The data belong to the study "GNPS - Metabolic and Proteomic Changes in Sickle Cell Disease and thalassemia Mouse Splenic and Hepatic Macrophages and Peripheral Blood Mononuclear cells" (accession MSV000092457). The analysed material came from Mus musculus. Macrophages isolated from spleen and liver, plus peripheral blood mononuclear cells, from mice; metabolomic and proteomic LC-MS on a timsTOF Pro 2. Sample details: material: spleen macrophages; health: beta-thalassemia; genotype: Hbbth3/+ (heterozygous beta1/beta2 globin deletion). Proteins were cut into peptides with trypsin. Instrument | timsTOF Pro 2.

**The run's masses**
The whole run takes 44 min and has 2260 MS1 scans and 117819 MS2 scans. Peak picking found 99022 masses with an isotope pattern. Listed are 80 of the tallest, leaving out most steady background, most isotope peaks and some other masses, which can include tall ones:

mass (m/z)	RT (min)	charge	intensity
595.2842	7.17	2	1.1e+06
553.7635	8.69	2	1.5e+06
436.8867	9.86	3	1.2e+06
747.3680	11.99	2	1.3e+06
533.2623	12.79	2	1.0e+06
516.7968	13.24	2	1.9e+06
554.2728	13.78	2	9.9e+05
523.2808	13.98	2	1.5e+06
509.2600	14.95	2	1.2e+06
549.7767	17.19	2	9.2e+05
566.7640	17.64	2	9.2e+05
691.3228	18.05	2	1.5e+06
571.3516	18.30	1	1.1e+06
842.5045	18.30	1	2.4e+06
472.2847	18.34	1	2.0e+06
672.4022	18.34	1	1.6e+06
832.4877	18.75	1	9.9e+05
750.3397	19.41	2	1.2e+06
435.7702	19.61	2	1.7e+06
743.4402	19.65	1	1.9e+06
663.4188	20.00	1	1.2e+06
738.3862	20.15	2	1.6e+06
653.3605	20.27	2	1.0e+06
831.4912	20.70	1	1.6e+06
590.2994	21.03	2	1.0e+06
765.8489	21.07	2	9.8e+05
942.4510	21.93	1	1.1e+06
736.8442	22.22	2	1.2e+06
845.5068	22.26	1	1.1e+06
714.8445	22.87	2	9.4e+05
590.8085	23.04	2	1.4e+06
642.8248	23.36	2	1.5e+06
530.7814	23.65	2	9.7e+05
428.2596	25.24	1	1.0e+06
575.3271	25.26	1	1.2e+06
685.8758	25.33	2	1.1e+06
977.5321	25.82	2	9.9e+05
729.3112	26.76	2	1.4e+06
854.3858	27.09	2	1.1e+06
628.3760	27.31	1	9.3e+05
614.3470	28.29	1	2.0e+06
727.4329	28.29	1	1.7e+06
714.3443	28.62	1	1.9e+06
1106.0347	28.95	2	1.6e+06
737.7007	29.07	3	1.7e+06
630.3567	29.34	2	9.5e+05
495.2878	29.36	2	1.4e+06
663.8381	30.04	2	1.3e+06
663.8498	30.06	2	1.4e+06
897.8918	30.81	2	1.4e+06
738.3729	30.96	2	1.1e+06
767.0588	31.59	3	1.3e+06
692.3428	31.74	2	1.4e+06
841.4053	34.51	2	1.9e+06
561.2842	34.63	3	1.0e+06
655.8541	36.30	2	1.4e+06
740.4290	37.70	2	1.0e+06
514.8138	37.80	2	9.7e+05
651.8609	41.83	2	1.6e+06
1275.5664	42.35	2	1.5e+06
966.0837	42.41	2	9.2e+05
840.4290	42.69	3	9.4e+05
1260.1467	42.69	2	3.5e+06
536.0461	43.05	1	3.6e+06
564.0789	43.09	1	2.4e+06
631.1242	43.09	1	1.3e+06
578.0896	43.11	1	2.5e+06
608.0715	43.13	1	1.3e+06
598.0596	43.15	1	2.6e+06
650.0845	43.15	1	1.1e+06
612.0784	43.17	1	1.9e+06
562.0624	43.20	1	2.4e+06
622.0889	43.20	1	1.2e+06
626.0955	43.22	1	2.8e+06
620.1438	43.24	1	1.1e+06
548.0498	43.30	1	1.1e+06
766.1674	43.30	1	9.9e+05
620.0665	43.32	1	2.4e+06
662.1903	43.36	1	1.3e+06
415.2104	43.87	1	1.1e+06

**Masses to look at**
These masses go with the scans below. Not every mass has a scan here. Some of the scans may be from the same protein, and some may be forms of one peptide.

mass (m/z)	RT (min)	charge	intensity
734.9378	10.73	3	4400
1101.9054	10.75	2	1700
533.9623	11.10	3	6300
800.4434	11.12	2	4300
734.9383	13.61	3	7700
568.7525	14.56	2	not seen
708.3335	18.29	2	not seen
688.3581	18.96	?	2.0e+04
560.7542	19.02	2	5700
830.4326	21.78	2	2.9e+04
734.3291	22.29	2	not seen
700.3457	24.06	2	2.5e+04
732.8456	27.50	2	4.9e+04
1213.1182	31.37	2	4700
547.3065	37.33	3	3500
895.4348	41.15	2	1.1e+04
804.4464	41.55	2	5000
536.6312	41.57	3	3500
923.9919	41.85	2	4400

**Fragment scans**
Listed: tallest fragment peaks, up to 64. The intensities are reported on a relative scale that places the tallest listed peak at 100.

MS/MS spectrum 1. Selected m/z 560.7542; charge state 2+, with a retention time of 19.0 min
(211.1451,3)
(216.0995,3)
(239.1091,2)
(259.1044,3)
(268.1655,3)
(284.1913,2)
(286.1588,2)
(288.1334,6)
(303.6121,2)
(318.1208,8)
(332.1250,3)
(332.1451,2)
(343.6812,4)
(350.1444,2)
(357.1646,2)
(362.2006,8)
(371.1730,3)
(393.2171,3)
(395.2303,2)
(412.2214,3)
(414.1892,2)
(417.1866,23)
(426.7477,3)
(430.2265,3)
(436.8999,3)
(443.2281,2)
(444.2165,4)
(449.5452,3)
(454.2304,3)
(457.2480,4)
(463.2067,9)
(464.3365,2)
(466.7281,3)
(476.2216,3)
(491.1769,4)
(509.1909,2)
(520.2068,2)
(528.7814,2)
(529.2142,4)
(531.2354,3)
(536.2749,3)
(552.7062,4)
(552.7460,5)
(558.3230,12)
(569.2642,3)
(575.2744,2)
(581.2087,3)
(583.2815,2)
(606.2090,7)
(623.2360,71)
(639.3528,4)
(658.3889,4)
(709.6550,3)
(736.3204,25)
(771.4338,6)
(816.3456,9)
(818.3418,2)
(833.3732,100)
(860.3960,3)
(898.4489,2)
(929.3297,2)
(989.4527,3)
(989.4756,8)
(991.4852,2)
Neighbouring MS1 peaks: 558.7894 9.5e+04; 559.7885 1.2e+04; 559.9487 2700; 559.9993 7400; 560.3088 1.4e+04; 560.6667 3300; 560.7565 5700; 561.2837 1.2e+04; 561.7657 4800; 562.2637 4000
Fragment annotation: 463.2067 y(4) | 623.2360 y(5) +C[+57.0215] | 736.3204 y(6) +I | 833.3732 y(7) +P | 417.1866 y(7)^2 | 466.7281 y(8)^2 +V | 989.4756 y(9) +G | 288.1334 b(3) +MGV | 318.1208 y(2)-17 | 606.2090 y(5)-17 | 303.6121 y(5)-17^2 | 816.3456 y(7)-17 | 211.1451 int(PI) | 371.1730 int(PIC[+57.0215])
Peptide call: MGVPIC[+57.0215]GAC[+57.0215]R - 0.99
From: LIM and senescent cell antigen-like-containing domain protein 1 (Lims1, Q99JW4)

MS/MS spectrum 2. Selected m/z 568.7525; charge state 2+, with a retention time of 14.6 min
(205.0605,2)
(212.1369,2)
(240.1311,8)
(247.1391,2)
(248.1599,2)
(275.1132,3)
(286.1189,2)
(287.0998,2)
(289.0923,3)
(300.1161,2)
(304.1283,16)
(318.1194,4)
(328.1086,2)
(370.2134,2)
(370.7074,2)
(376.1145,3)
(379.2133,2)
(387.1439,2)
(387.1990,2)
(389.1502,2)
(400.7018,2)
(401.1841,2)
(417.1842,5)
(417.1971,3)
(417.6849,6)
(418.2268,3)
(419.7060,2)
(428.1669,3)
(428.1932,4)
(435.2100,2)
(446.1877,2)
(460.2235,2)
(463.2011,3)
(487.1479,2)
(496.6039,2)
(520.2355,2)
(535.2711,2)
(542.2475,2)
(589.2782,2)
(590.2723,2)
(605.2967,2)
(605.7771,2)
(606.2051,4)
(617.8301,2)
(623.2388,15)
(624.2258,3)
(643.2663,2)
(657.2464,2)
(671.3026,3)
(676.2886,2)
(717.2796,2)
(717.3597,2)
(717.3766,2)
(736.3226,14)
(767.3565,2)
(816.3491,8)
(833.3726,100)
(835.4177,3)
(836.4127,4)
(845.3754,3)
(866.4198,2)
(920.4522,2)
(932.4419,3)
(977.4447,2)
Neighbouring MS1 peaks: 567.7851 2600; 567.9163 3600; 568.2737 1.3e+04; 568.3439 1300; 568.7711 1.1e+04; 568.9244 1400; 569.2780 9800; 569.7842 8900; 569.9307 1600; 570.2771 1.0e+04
Compared with scan 1, this peptide measures about 16.00 Da heavier. Recurring here: scan 1's y(4), y(5), y(6), y(7) and y(7)^2. Shifted by that mass: that scan's b(3) to 304.1283.
Fragment annotation: 463.2011 y(4) | 623.2388 y(5) +C[+57.0215] | 736.3226 y(6) +I | 833.3726 y(7) +P | 417.1971 y(7)^2 | 932.4419 y(8) +V | 205.0605 b(2) +M[+15.9949]G | 304.1283 b(3) +V | 401.1841 b(4) +P | 318.1194 y(2)-17 | 446.1877 y(4)-17 | 606.2051 y(5)-17 | 816.3491 y(7)-17 | 286.1189 b(3)-18 | 428.1932 int(PIC[+57.0215]G)
Peptide call: M[+15.9949]GVPIC[+57.0215]GAC[+57.0215]R - 0.99
From: LIM and senescent cell antigen-like-containing domain protein 1 (Lims1, Q99JW4)

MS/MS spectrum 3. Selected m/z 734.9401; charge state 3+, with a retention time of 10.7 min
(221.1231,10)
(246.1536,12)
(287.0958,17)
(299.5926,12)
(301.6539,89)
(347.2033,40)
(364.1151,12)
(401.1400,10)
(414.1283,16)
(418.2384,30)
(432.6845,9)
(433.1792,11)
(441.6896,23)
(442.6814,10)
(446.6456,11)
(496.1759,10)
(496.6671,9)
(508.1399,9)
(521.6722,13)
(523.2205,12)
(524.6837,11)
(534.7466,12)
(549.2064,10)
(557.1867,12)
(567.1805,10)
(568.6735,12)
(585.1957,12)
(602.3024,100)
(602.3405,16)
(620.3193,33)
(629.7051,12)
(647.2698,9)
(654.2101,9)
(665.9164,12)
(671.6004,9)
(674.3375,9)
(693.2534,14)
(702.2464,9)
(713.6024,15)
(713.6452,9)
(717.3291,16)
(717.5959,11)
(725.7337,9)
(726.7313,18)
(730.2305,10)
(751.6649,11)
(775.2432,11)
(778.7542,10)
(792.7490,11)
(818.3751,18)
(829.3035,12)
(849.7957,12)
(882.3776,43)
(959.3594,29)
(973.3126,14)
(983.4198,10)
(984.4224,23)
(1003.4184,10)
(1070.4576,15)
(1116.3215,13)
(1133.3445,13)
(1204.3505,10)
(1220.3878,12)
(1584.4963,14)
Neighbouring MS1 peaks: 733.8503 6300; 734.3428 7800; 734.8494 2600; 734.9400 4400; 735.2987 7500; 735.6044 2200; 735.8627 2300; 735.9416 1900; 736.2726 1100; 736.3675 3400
Fragment annotation: 246.1536 y(2) +AR | 347.2033 y(3) +T | 418.2384 y(4) +A | 620.3193 y(5) +W[+15.9949] | 882.3776 y(7) +M[+15.9949]D | 441.6896 y(7)^2 | 983.4198 y(8) +T | 1070.4576 y(9) +S | 287.0958 b(3) +DGN | 973.3126 b(8) | 1133.3445 b(9) +C[+57.0215] | 567.1805 b(9)^2 | 1220.3878 b(10) +S | 602.3024 y(5)-18 | 301.6539 y(5)-18^2 | 717.3291 y(6)-18 | 818.3751 y(7)-64 | 432.6845 y(7)-18^2 | 433.1792 y(7)-17^2 | 414.1283 b(7)-18^2 | 1116.3215 b(9)-17 | 725.7337 b(12)-18^2 | 713.6024 precursor-64^3 | 364.1151 int(TM[+15.9949]D)
Peptide call: DGNTC[+57.0215]HC[+57.0215]QC[+57.0215]STM[+15.9949]DW[+15.9949]ATAR - 0.90
From: Resistin-like gamma (Retnlg, Q8K426)

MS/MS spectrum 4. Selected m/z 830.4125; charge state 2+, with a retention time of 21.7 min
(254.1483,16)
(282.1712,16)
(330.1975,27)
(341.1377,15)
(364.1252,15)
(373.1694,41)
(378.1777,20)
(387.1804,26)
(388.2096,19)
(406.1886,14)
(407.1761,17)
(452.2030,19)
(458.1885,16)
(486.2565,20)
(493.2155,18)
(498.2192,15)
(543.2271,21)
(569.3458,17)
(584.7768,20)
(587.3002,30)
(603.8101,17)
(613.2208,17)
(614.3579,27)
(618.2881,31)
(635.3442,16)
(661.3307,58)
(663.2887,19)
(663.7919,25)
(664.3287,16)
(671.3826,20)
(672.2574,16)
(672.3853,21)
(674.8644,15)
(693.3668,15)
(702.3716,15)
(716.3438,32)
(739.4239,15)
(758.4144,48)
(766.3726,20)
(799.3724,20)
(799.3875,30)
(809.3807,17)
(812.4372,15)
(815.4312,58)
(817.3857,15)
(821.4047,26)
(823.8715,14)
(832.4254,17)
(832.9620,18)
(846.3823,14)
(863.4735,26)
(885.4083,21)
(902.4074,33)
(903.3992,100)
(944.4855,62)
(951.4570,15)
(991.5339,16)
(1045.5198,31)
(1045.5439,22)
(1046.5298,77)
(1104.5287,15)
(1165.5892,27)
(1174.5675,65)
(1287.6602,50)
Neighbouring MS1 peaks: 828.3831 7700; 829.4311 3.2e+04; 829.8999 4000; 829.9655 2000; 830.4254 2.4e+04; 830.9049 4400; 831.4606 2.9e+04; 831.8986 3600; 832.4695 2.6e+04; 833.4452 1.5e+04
Fragment annotation: 330.1975 y(3) +PTL | 614.3579 y(5) +QR | 671.3826 y(6) +G | 758.4144 y(7) +S | 815.4312 y(8) +G | 944.4855 y(9) +E | 1045.5198 y(10) +T | 1174.5675 y(11) +E | 1287.6602 y(12) +L | 373.1694 b(4) | 486.2565 b(5) +L | 716.3438 b(7) +ET | 902.4074 b(9) +EG | 821.4047 precursor-18^2
Peptide call: GSEVLETEGSGQRPTL - 0.99
From: Leukosialin (Spn, P15702)

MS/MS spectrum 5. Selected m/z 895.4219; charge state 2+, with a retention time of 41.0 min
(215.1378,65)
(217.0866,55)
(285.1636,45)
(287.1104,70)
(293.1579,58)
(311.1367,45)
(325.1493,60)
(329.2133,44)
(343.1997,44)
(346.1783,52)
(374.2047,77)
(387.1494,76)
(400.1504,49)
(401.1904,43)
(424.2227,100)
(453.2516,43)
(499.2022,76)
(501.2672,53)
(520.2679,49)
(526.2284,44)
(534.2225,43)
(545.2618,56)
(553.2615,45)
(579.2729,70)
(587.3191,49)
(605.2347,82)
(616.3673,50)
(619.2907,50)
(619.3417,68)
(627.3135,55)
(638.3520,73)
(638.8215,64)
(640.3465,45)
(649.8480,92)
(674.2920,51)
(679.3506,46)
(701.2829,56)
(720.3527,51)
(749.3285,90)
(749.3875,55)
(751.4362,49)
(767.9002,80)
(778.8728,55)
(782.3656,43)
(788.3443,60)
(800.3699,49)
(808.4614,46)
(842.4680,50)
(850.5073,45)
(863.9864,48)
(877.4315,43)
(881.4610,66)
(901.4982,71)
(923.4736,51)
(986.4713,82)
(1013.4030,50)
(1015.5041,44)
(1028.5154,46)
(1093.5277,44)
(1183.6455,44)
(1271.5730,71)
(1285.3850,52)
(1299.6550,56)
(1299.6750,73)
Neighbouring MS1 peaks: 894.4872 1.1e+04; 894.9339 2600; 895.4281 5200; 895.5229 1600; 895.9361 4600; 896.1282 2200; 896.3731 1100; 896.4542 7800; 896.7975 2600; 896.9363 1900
Fragment annotation: 499.2022 y(4) | 800.3699 y(7) +TSL | 986.4713 y(9) +SV | 782.3656 y(7)-18
Peptide call: SELQQAFSVTSLTDTY - 0.60
From: Beta-mannosidase (Manba, Q8K2I4), if the peptide is right

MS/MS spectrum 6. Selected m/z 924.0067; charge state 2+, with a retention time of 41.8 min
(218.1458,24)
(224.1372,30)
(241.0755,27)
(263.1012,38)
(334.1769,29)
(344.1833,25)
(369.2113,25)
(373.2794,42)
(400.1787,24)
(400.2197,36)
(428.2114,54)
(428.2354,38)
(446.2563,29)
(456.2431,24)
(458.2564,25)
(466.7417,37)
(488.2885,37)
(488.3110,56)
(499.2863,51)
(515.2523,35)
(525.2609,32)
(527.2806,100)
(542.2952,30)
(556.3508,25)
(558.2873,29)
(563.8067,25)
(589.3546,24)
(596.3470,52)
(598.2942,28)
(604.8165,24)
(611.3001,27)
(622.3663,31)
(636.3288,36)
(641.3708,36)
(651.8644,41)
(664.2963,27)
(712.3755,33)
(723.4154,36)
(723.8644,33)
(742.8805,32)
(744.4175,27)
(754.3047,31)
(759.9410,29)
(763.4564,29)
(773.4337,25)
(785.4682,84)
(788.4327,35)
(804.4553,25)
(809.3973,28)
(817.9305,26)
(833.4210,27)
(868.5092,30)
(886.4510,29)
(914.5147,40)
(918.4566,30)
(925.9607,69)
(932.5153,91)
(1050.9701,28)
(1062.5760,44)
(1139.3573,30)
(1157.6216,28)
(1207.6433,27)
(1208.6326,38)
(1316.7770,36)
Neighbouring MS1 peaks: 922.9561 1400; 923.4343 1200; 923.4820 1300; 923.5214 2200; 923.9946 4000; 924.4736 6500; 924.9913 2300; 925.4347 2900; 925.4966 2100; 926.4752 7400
Fragment annotation: 373.2794 y(3) +LLK | 589.3546 y(5) +SE | 785.4682 y(7) +PV | 932.5153 y(8) +M[+15.9949] | 1207.6433 y(10) +FQ | 759.9410 y(13)^2 +VVL | 428.2114 b(5) | 527.2806 b(6) +V | 868.5092 y(8)-64 | 914.5147 y(8)-18 | 651.8644 y(11)-18^2 | 622.3663 b(7)-18 | 400.2197 a(5) | 499.2863 a(6) | 488.2885 int(VLFQ)
Peptide call: AGEAVVLFQM[+15.9949]PVSELLK - 0.99
From: Beta-mannosidase (Manba, Q8K2I4)

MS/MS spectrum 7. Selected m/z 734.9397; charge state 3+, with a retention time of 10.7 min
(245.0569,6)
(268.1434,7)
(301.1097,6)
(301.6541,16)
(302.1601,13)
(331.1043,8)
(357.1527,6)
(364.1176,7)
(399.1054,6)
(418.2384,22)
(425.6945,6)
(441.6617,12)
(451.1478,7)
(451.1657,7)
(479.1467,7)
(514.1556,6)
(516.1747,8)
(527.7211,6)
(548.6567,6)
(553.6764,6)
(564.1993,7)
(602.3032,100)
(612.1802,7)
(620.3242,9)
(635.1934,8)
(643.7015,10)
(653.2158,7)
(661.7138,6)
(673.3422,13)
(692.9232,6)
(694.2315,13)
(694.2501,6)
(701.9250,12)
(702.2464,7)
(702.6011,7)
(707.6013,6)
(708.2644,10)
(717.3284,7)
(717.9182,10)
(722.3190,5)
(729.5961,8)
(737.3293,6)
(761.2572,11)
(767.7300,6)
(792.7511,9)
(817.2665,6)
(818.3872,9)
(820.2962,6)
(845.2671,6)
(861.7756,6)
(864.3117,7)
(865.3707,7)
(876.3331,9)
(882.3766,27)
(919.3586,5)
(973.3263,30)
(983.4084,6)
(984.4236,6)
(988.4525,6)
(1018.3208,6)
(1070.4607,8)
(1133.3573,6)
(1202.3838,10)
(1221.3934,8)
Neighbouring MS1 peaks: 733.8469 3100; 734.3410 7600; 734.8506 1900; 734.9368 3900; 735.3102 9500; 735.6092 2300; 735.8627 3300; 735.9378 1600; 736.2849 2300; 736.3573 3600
Fragment annotation: 418.2384 y(4) | 620.3242 y(5) +W[+15.9949] | 882.3766 y(7) +M[+15.9949]D | 1070.4607 y(9) +ST | 845.2671 b(7) | 973.3263 b(8) +Q | 1133.3573 b(9) +C[+57.0215] | 602.3032 y(5)-18 | 301.6541 y(5)-18^2 | 717.3284 y(6)-18 | 1202.3838 b(10)-18 | 817.2665 a(7) | 364.1176 int(TM[+15.9949]D) | 451.1478 int(STM[+15.9949]D)
Peptide call: DGNTC[+57.0215]HC[+57.0215]QC[+57.0215]STM[+15.9949]DW[+15.9949]ATAR - 0.40
From: Resistin-like gamma (Retnlg, Q8K426), if the peptide is right

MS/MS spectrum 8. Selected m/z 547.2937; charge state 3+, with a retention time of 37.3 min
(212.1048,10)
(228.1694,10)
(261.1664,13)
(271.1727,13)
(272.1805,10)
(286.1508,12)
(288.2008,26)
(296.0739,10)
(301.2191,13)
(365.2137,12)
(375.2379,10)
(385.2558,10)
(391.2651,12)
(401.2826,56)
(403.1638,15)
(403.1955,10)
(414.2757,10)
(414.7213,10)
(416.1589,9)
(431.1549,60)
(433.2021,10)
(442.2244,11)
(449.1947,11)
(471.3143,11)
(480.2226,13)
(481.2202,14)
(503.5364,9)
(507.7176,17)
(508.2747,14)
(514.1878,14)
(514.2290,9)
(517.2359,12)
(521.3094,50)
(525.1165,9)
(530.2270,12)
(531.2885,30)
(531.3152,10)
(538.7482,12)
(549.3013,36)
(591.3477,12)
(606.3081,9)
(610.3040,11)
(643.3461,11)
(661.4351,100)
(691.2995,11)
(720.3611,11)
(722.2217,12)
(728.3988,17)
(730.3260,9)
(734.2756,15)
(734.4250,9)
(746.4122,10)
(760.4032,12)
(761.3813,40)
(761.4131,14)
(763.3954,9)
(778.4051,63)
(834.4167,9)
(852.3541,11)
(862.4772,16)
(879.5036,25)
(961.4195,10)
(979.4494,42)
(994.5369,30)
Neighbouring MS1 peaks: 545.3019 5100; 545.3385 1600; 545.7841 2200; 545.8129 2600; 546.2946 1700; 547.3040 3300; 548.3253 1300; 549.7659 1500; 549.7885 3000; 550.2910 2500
Fragment annotation: 288.2008 y(2) +LR | 401.2826 y(3) +L | 661.4351 y(5) +IF | 879.5036 y(6) +W[+31.9898] | 994.5369 y(7) +D | 228.1694 b(2) +KV | 549.3013 b(5) +GYT | 761.3813 b(7) +PD | 979.4494 b(8) +W[+31.9898] | 271.1727 y(2)-17 | 862.4772 y(6)-17 | 531.2885 b(5)-18 | 481.2202 b(8)-18^2 | 521.3094 a(5) | 431.1549 int(PDW[+31.9898])
Peptide call: KVGYTPDW[+31.9898]IFLLR - 0.90
From: Clathrin heavy chain 1 (Cltc, Q68FD5)

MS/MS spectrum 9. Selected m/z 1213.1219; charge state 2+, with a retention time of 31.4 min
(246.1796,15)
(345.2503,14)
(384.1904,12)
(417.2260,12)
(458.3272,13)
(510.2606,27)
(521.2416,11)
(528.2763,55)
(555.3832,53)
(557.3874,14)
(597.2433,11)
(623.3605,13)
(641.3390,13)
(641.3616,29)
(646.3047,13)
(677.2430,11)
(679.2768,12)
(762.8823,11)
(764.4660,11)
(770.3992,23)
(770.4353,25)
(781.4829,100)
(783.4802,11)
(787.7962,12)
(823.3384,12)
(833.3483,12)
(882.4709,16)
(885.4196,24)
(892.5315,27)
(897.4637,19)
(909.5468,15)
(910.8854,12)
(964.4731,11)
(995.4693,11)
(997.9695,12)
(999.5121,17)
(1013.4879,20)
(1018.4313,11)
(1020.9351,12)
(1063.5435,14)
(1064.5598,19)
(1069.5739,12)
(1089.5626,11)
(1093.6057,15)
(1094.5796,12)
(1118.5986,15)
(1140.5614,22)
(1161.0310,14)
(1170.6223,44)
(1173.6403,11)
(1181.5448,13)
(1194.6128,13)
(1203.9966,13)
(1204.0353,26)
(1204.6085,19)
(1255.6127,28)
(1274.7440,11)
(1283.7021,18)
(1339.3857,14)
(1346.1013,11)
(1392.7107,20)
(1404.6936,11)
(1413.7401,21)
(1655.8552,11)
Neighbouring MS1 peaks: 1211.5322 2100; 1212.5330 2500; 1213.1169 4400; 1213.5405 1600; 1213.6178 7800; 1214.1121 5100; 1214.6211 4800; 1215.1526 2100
Fragment annotation: 246.1796 y(2) +VK | 345.2503 y(3) +V | 458.3272 y(4) +L | 555.3832 y(5) +P | 781.4829 y(7) +PE | 909.5468 y(8) +Q | 1069.5739 y(9) +C[+57.0215] | 1170.6223 y(10) +T | 1283.7021 y(11) +L | 1655.8552 y(14) +DQE | 528.2763 b(6) | 641.3616 b(7) +L | 770.3992 b(8) +E | 885.4196 b(9) +D | 1013.4879 b(10) +Q | 1255.6127 b(12) +EL | 764.4660 y(7)-17 | 892.5315 y(8)-17 | 510.2606 b(6)-18 | 623.3605 b(7)-18 | 995.4693 b(10)-18 | 1204.6085 precursor-17^2
Peptide call: GGSVQVLEDQELTC[+57.0215]QPEPLVVK - 0.99
From: Selenium-binding protein 2 (Selenbp2, Q63836) (or a close relative)

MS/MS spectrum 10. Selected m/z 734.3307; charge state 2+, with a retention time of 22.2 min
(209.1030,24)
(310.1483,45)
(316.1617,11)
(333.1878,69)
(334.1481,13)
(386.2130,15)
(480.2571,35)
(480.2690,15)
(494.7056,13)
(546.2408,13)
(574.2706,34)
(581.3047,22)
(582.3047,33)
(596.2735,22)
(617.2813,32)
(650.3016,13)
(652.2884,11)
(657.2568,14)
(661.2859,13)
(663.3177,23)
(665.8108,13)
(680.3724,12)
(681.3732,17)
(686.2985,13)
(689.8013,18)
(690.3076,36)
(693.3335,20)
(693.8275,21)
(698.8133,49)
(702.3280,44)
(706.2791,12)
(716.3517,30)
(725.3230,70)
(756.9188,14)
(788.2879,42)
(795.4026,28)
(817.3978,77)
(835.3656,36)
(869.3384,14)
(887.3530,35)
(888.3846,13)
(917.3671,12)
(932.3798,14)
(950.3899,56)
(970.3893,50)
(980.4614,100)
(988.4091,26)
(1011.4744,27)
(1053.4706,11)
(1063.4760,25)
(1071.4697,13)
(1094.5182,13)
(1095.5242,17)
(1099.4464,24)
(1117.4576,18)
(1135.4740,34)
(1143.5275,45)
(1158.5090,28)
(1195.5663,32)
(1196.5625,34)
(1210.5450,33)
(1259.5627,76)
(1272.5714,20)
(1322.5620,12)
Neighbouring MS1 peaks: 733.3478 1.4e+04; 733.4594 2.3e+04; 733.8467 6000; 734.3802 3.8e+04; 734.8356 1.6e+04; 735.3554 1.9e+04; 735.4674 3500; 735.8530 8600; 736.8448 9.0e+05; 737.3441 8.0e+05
Fragment annotation: 333.1878 y(2) +WK | 480.2571 y(3) +F | 581.3047 y(4) +T | 680.3724 y(5) +V | 795.4026 y(6) +D | 1011.4744 y(8) +TD | 1158.5090 y(9) +M[+15.9949] | 1259.5627 y(10) +T | 698.8133 y(11)^2 +H | 209.1030 b(2) +AH | 310.1483 b(3) +T | 788.2879 b(7) | 887.3530 b(8) +V | 988.4091 b(9) +T | 494.7056 b(9)^2 | 1135.4740 b(10) +F | 661.2859 b(11)^2 +W | 316.1617 y(2)-17 | 1094.5182 y(9)-64 | 1195.5663 y(10)-64 | 689.8013 y(11)-18^2 | 690.3076 y(11)-17^2 | 869.3384 b(8)-18 | 970.3893 b(9)-18 | 1071.4697 b(10)-64 | 1117.4576 b(10)-18 | 702.3280 precursor-64^2 | 725.3230 precursor-18^2 | 1095.5242 y(9)-64 M+1 | 1196.5625 y(10)-64 M+1
Peptide call: AHTM[+15.9949]TDDVTFWK - 0.99
From: Clathrin heavy chain 1 (Cltc, Q68FD5)

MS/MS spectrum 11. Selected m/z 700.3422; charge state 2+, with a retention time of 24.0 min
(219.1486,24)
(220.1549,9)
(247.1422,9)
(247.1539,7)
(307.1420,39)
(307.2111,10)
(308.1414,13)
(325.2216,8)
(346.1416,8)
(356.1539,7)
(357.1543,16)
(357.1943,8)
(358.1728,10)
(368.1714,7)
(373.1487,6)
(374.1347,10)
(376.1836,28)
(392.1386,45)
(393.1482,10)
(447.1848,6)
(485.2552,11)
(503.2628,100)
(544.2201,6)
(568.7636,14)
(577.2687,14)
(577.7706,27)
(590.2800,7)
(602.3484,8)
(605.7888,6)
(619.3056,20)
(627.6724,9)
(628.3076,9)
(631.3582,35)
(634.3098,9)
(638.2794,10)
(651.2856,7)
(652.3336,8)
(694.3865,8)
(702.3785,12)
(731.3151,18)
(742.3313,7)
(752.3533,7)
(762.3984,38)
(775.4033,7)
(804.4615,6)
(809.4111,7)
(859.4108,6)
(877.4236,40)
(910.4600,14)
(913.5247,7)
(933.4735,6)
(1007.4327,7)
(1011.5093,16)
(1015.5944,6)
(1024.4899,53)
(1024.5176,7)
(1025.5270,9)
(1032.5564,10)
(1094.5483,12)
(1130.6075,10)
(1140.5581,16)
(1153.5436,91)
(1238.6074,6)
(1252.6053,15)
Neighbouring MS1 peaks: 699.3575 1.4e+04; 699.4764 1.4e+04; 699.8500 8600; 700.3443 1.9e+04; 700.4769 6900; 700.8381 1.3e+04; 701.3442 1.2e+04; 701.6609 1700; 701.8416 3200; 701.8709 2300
Fragment annotation: 307.1420 y(2) +C[+57.0215]K | 503.2628 y(4) +PV | 631.3582 y(5) +K | 762.3984 y(6) +M | 877.4236 y(7) +D | 1024.4899 y(8) +F | 1153.5436 y(9) +E | 577.2687 y(9)^2 | 1252.6053 y(10) +V | 247.1422 b(2) +FV | 376.1836 b(3) +E | 638.2794 b(5) +FD | 485.2552 y(4)-18 | 859.4108 y(7)-18 | 568.7636 y(9)-17^2 | 358.1728 b(3)-18 | 219.1486 a(2) | 325.2216 int(KPV) | 357.1943 int(MKP)
Peptide call: FVEFDMKPVC[+57.0215]K - 0.99
From: LIM and senescent cell antigen-like-containing domain protein 1 (Lims1, Q99JW4) (or a close relative)

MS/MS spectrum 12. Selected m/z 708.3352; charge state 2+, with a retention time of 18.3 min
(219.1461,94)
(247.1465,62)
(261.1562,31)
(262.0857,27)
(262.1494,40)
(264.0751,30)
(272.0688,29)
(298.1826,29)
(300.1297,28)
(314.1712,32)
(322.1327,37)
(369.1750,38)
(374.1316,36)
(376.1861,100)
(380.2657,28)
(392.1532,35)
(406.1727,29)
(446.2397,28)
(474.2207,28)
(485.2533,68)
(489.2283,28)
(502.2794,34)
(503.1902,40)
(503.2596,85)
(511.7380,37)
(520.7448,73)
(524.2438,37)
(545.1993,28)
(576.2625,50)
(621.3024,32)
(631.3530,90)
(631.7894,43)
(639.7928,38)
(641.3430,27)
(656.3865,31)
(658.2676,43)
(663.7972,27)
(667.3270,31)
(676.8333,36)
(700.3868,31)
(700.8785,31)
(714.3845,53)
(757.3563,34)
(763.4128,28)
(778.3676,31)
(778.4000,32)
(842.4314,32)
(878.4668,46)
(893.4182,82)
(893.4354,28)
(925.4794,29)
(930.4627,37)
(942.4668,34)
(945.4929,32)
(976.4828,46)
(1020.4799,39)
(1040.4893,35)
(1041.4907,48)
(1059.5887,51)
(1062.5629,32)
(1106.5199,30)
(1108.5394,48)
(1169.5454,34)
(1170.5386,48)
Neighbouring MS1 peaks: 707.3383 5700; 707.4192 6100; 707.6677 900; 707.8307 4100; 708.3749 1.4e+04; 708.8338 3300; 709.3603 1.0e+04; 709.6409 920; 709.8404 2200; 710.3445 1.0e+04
Compared with scan 11, this peptide measures about 15.99 Da heavier. Recurring here: that scan's b(2), b(3), y(4) and y(5). Shifted by that mass: scan 11's y(6) to 778.4000, y(7) to 893.4182, y(8) to 1040.4893, y(9) to 1169.5454.
Fragment annotation: 503.2596 y(4) | 631.3530 y(5) +K | 778.4000 y(6) +M[+15.9949] | 893.4182 y(7) +D | 1040.4893 y(8) +F | 520.7448 y(8)^2 | 1169.5454 y(9) +E | 247.1465 b(2) +FV | 376.1861 b(3) +E | 485.2533 y(4)-18 | 511.7380 y(8)-18^2 | 576.2625 y(9)-18^2 | 219.1461 a(2) | 1170.5386 y(9) M+1
Peptide call: FVEFDM[+15.9949]KPVC[+57.0215]K - 0.99
From: LIM and senescent cell antigen-like-containing domain protein 1 (Lims1, Q99JW4) (or a close relative)

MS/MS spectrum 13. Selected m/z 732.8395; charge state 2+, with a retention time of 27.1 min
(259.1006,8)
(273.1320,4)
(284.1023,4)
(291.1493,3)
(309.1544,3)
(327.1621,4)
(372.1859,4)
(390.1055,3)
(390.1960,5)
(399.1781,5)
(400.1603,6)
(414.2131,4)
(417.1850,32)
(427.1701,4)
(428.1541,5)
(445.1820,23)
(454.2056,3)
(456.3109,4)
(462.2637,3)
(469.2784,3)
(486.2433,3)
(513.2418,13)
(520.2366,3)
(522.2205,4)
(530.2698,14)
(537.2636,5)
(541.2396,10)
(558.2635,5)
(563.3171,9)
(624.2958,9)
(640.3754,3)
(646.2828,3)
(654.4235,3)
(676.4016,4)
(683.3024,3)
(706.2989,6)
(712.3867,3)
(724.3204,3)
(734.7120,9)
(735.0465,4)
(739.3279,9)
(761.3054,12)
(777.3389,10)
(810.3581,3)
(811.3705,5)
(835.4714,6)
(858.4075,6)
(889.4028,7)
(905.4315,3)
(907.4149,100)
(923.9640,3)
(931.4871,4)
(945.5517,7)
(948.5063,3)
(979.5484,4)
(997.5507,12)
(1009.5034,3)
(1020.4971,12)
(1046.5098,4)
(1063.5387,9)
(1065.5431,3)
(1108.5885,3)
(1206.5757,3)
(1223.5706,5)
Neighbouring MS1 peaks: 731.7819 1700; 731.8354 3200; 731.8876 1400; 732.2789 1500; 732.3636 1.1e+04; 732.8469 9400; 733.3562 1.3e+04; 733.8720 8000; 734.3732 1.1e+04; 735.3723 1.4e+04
Fragment annotation: 390.1960 y(3) +QDK | 537.2636 y(4) +F | 624.2958 y(5) +S | 739.3279 y(6) +D | 810.3581 y(7) +A | 907.4149 y(8) +P | 454.2056 y(8)^2 | 1020.4971 y(9) +I | 1206.5757 y(10) +W | 259.1006 b(3) +GSN | 445.1820 b(4) +W | 558.2635 b(5) +I | 372.1859 y(3)-18 | 520.2366 y(4)-17 | 889.4028 y(8)-18 | 427.1701 b(4)-18 | 428.1541 b(4)-17 | 541.2396 b(5)-17 | 417.1850 a(4) | 530.2698 a(5) | 724.3204 precursor-17^2 | 414.2131 int(NWI) | 646.2828 int(PADSFQ)
Peptide call: GSNWIPADSFQDK - 0.99
From: Beta-mannosidase (Manba, Q8K2I4)

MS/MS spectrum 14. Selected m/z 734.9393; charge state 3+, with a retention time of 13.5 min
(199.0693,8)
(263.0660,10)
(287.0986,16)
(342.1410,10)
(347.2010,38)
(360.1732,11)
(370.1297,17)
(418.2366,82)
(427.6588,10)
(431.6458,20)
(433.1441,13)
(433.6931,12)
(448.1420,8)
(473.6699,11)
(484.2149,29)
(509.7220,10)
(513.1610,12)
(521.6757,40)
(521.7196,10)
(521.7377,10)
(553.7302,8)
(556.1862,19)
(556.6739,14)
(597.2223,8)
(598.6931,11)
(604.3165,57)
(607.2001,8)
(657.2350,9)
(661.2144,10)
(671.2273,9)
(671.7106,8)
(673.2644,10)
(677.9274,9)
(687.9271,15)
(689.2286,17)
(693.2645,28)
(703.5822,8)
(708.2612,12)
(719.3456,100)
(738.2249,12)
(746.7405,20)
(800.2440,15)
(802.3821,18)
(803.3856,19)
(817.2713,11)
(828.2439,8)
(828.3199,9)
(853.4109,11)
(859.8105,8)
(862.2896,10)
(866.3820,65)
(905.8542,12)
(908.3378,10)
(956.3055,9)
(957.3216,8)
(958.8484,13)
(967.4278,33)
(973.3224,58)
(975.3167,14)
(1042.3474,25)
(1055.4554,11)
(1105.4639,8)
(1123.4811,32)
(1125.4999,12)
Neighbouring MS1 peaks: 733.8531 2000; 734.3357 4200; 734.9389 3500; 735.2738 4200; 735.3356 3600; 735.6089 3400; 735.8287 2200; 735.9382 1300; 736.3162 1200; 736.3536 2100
Fragment annotation: 347.2010 y(3) +TAR | 418.2366 y(4) +A | 604.3165 y(5) +W | 719.3456 y(6) +D | 360.1732 y(6)^2 | 866.3820 y(7) +M[+15.9949] | 433.6931 y(7)^2 | 967.4278 y(8) +T | 484.2149 y(8)^2 | 828.3199 y(13)^2 | 908.3378 y(14)^2 +C[+57.0215] | 958.8484 y(15)^2 +T | 287.0986 b(3) +DGN | 800.2440 b(13)^2 | 802.3821 y(7)-64 | 370.1297 b(4)-18 | 263.0660 int(M[+15.9949]D) | 803.3856 y(7)-64 M+1
Peptide call: DGNTC[+57.0215]H[+15.9949]C[+57.0215]QC[+57.0215]STM[+15.9949]DWATAR - 0.50
From: Resistin-like gamma (Retnlg, Q8K426), if the peptide is right

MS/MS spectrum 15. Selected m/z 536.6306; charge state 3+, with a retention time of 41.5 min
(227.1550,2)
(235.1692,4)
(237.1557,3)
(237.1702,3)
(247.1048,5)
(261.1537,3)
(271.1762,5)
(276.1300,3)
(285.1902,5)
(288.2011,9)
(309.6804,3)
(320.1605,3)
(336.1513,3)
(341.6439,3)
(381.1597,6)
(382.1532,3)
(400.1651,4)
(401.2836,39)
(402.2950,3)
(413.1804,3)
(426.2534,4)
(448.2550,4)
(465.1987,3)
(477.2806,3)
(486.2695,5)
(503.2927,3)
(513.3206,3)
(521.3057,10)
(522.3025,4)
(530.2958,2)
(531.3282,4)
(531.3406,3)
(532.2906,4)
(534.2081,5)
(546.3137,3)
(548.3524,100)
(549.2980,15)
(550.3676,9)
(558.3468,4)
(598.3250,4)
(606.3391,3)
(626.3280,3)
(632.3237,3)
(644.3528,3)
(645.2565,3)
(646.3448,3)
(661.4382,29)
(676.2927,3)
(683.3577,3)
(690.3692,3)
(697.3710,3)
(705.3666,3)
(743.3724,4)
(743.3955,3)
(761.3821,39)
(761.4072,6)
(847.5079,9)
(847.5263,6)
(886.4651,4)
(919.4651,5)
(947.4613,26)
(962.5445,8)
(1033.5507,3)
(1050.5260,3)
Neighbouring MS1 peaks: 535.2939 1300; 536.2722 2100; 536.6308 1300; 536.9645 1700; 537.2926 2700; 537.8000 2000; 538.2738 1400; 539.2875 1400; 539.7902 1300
Relative to scan 8, the neutral mass is about 31.99 Da lighter. Recurring here: scan 8's b(5), b(7), y(2), y(3) and y(5). Moved by the same mass: that scan's b(8) to 947.4613, y(6) to 847.5263, y(7) to 962.5445.
Fragment annotation: 288.2011 y(2) +LR | 401.2836 y(3) +L | 548.3524 y(4) +F | 661.4382 y(5) +I | 847.5263 y(6) +W | 962.5445 y(7) +D | 530.2958 y(8)^2 +P | 285.1902 b(3) +KVG | 448.2550 b(4) +Y | 549.2980 b(5) +T | 646.3448 b(6) +P | 761.3821 b(7) +D | 947.4613 b(8) +W | 271.1762 y(2)-17 | 531.3282 y(4)-17 | 521.3057 y(8)-18^2 | 743.3724 b(7)-18 | 919.4651 a(8) | 320.1605 int(VGY)
Peptide call: KVGYTPDWIFLLR - 0.99
From: Clathrin heavy chain 1 (Cltc, Q68FD5)

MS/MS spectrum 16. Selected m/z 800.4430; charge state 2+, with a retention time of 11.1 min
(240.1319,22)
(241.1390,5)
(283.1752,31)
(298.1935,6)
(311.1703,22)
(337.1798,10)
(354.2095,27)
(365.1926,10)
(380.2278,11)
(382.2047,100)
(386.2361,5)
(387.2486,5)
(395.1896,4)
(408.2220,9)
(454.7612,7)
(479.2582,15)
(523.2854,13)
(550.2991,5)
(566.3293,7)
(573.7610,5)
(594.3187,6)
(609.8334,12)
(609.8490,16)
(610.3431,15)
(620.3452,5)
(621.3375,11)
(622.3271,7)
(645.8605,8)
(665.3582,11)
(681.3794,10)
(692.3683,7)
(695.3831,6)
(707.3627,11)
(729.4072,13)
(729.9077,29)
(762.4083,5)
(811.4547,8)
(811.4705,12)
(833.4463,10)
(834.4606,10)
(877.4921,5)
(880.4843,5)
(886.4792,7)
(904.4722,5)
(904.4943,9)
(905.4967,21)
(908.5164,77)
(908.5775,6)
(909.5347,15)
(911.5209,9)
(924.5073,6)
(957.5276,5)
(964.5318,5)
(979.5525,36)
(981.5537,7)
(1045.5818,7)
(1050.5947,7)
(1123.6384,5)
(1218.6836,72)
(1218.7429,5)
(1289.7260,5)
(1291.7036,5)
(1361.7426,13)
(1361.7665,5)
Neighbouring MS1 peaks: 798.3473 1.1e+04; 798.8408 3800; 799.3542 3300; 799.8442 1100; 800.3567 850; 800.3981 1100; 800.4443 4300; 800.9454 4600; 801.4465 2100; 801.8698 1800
Fragment annotation: 386.2361 y(4) | 811.4705 y(8) | 908.5164 y(9) +P | 454.7612 y(9)^2 | 979.5525 y(10) +A | 1050.5947 y(11) +A | 1218.6836 y(13) +PA | 609.8490 y(13)^2 | 1289.7260 y(14) +A | 729.4072 y(16)^2 +PA | 240.1319 b(3) +AAP | 311.1703 b(4) +A | 382.2047 b(5) +A | 479.2582 b(6) +P | 550.2991 b(7) +A | 621.3375 b(8) +A | 692.3683 b(9) +A | 886.4792 b(11) +PP | 957.5276 b(12) +A | 283.1752 a(4) | 395.1896 int(PPAE) | 408.2220 int(PAAPA) | 523.2854 int(PPAEK) | 594.3187 int(PPAEKA)
Peptide call: AAPAAPAAAPPAEKAPAK - 0.99
From: Histone H1.2 (H1-2, P15864)

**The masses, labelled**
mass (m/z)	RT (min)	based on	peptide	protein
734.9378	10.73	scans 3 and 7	DGNTC[+57.0215]HC[+57.0215]QC[+57.0215]STM[+15.9949]DW[+15.9949]ATAR	Retnlg
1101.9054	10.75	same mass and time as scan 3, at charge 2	DGNTC[+57.0215]HC[+57.0215]QC[+57.0215]STM[+15.9949]DW[+15.9949]ATAR	Retnlg
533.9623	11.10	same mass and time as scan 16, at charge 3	AAPAAPAAAPPAEKAPAK	H1-2
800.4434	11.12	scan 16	AAPAAPAAAPPAEKAPAK	H1-2
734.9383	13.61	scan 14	DGNTC[+57.0215]H[+15.9949]C[+57.0215]QC[+57.0215]STM[+15.9949]DWATAR (only a guess)	Retnlg, if the peptide is right
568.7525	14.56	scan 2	M[+15.9949]GVPIC[+57.0215]GAC[+57.0215]R	Lims1
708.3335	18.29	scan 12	FVEFDM[+15.9949]KPVC[+57.0215]K	Lims1 (or a close relative)
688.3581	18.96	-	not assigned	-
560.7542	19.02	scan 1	MGVPIC[+57.0215]GAC[+57.0215]R	Lims1
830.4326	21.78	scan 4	GSEVLETEGSGQRPTL	Spn
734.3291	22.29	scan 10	AHTM[+15.9949]TDDVTFWK	Cltc
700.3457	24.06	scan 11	FVEFDMKPVC[+57.0215]K	Lims1 (or a close relative)
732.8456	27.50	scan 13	GSNWIPADSFQDK	Manba
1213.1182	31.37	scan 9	GGSVQVLEDQELTC[+57.0215]QPEPLVVK	Selenbp2 (or a close relative)
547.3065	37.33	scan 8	KVGYTPDW[+31.9898]IFLLR	Cltc
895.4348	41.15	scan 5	SELQQAFSVTSLTDTY (uncertain)	Manba, if the peptide is right
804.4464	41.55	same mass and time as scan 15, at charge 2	KVGYTPDWIFLLR	Cltc
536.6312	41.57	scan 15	KVGYTPDWIFLLR	Cltc
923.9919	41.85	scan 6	AGEAVVLFQM[+15.9949]PVSELLK	Manba

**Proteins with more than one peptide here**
- Scans 1, 2, 11 and 12: 2 peptides of LIM and senescent cell antigen-like-containing domain protein 1 (Lims1, Q99JW4). These scans cover residues 188-197 and 291-301 of its 325 residues. 1 of the peptides could also come from a close relative.
- Scans 6 and 13: 2 peptides of Beta-mannosidase (Manba, Q8K2I4). These scans cover residues 354-366 and 743-759 of its 879 residues. Scan 5 may belong here too.
- Scans 8, 10 and 15: 2 peptides of Clathrin heavy chain 1 (Cltc, Q68FD5). These scans cover residues 101-112 and 507-519 of its 1675 residues.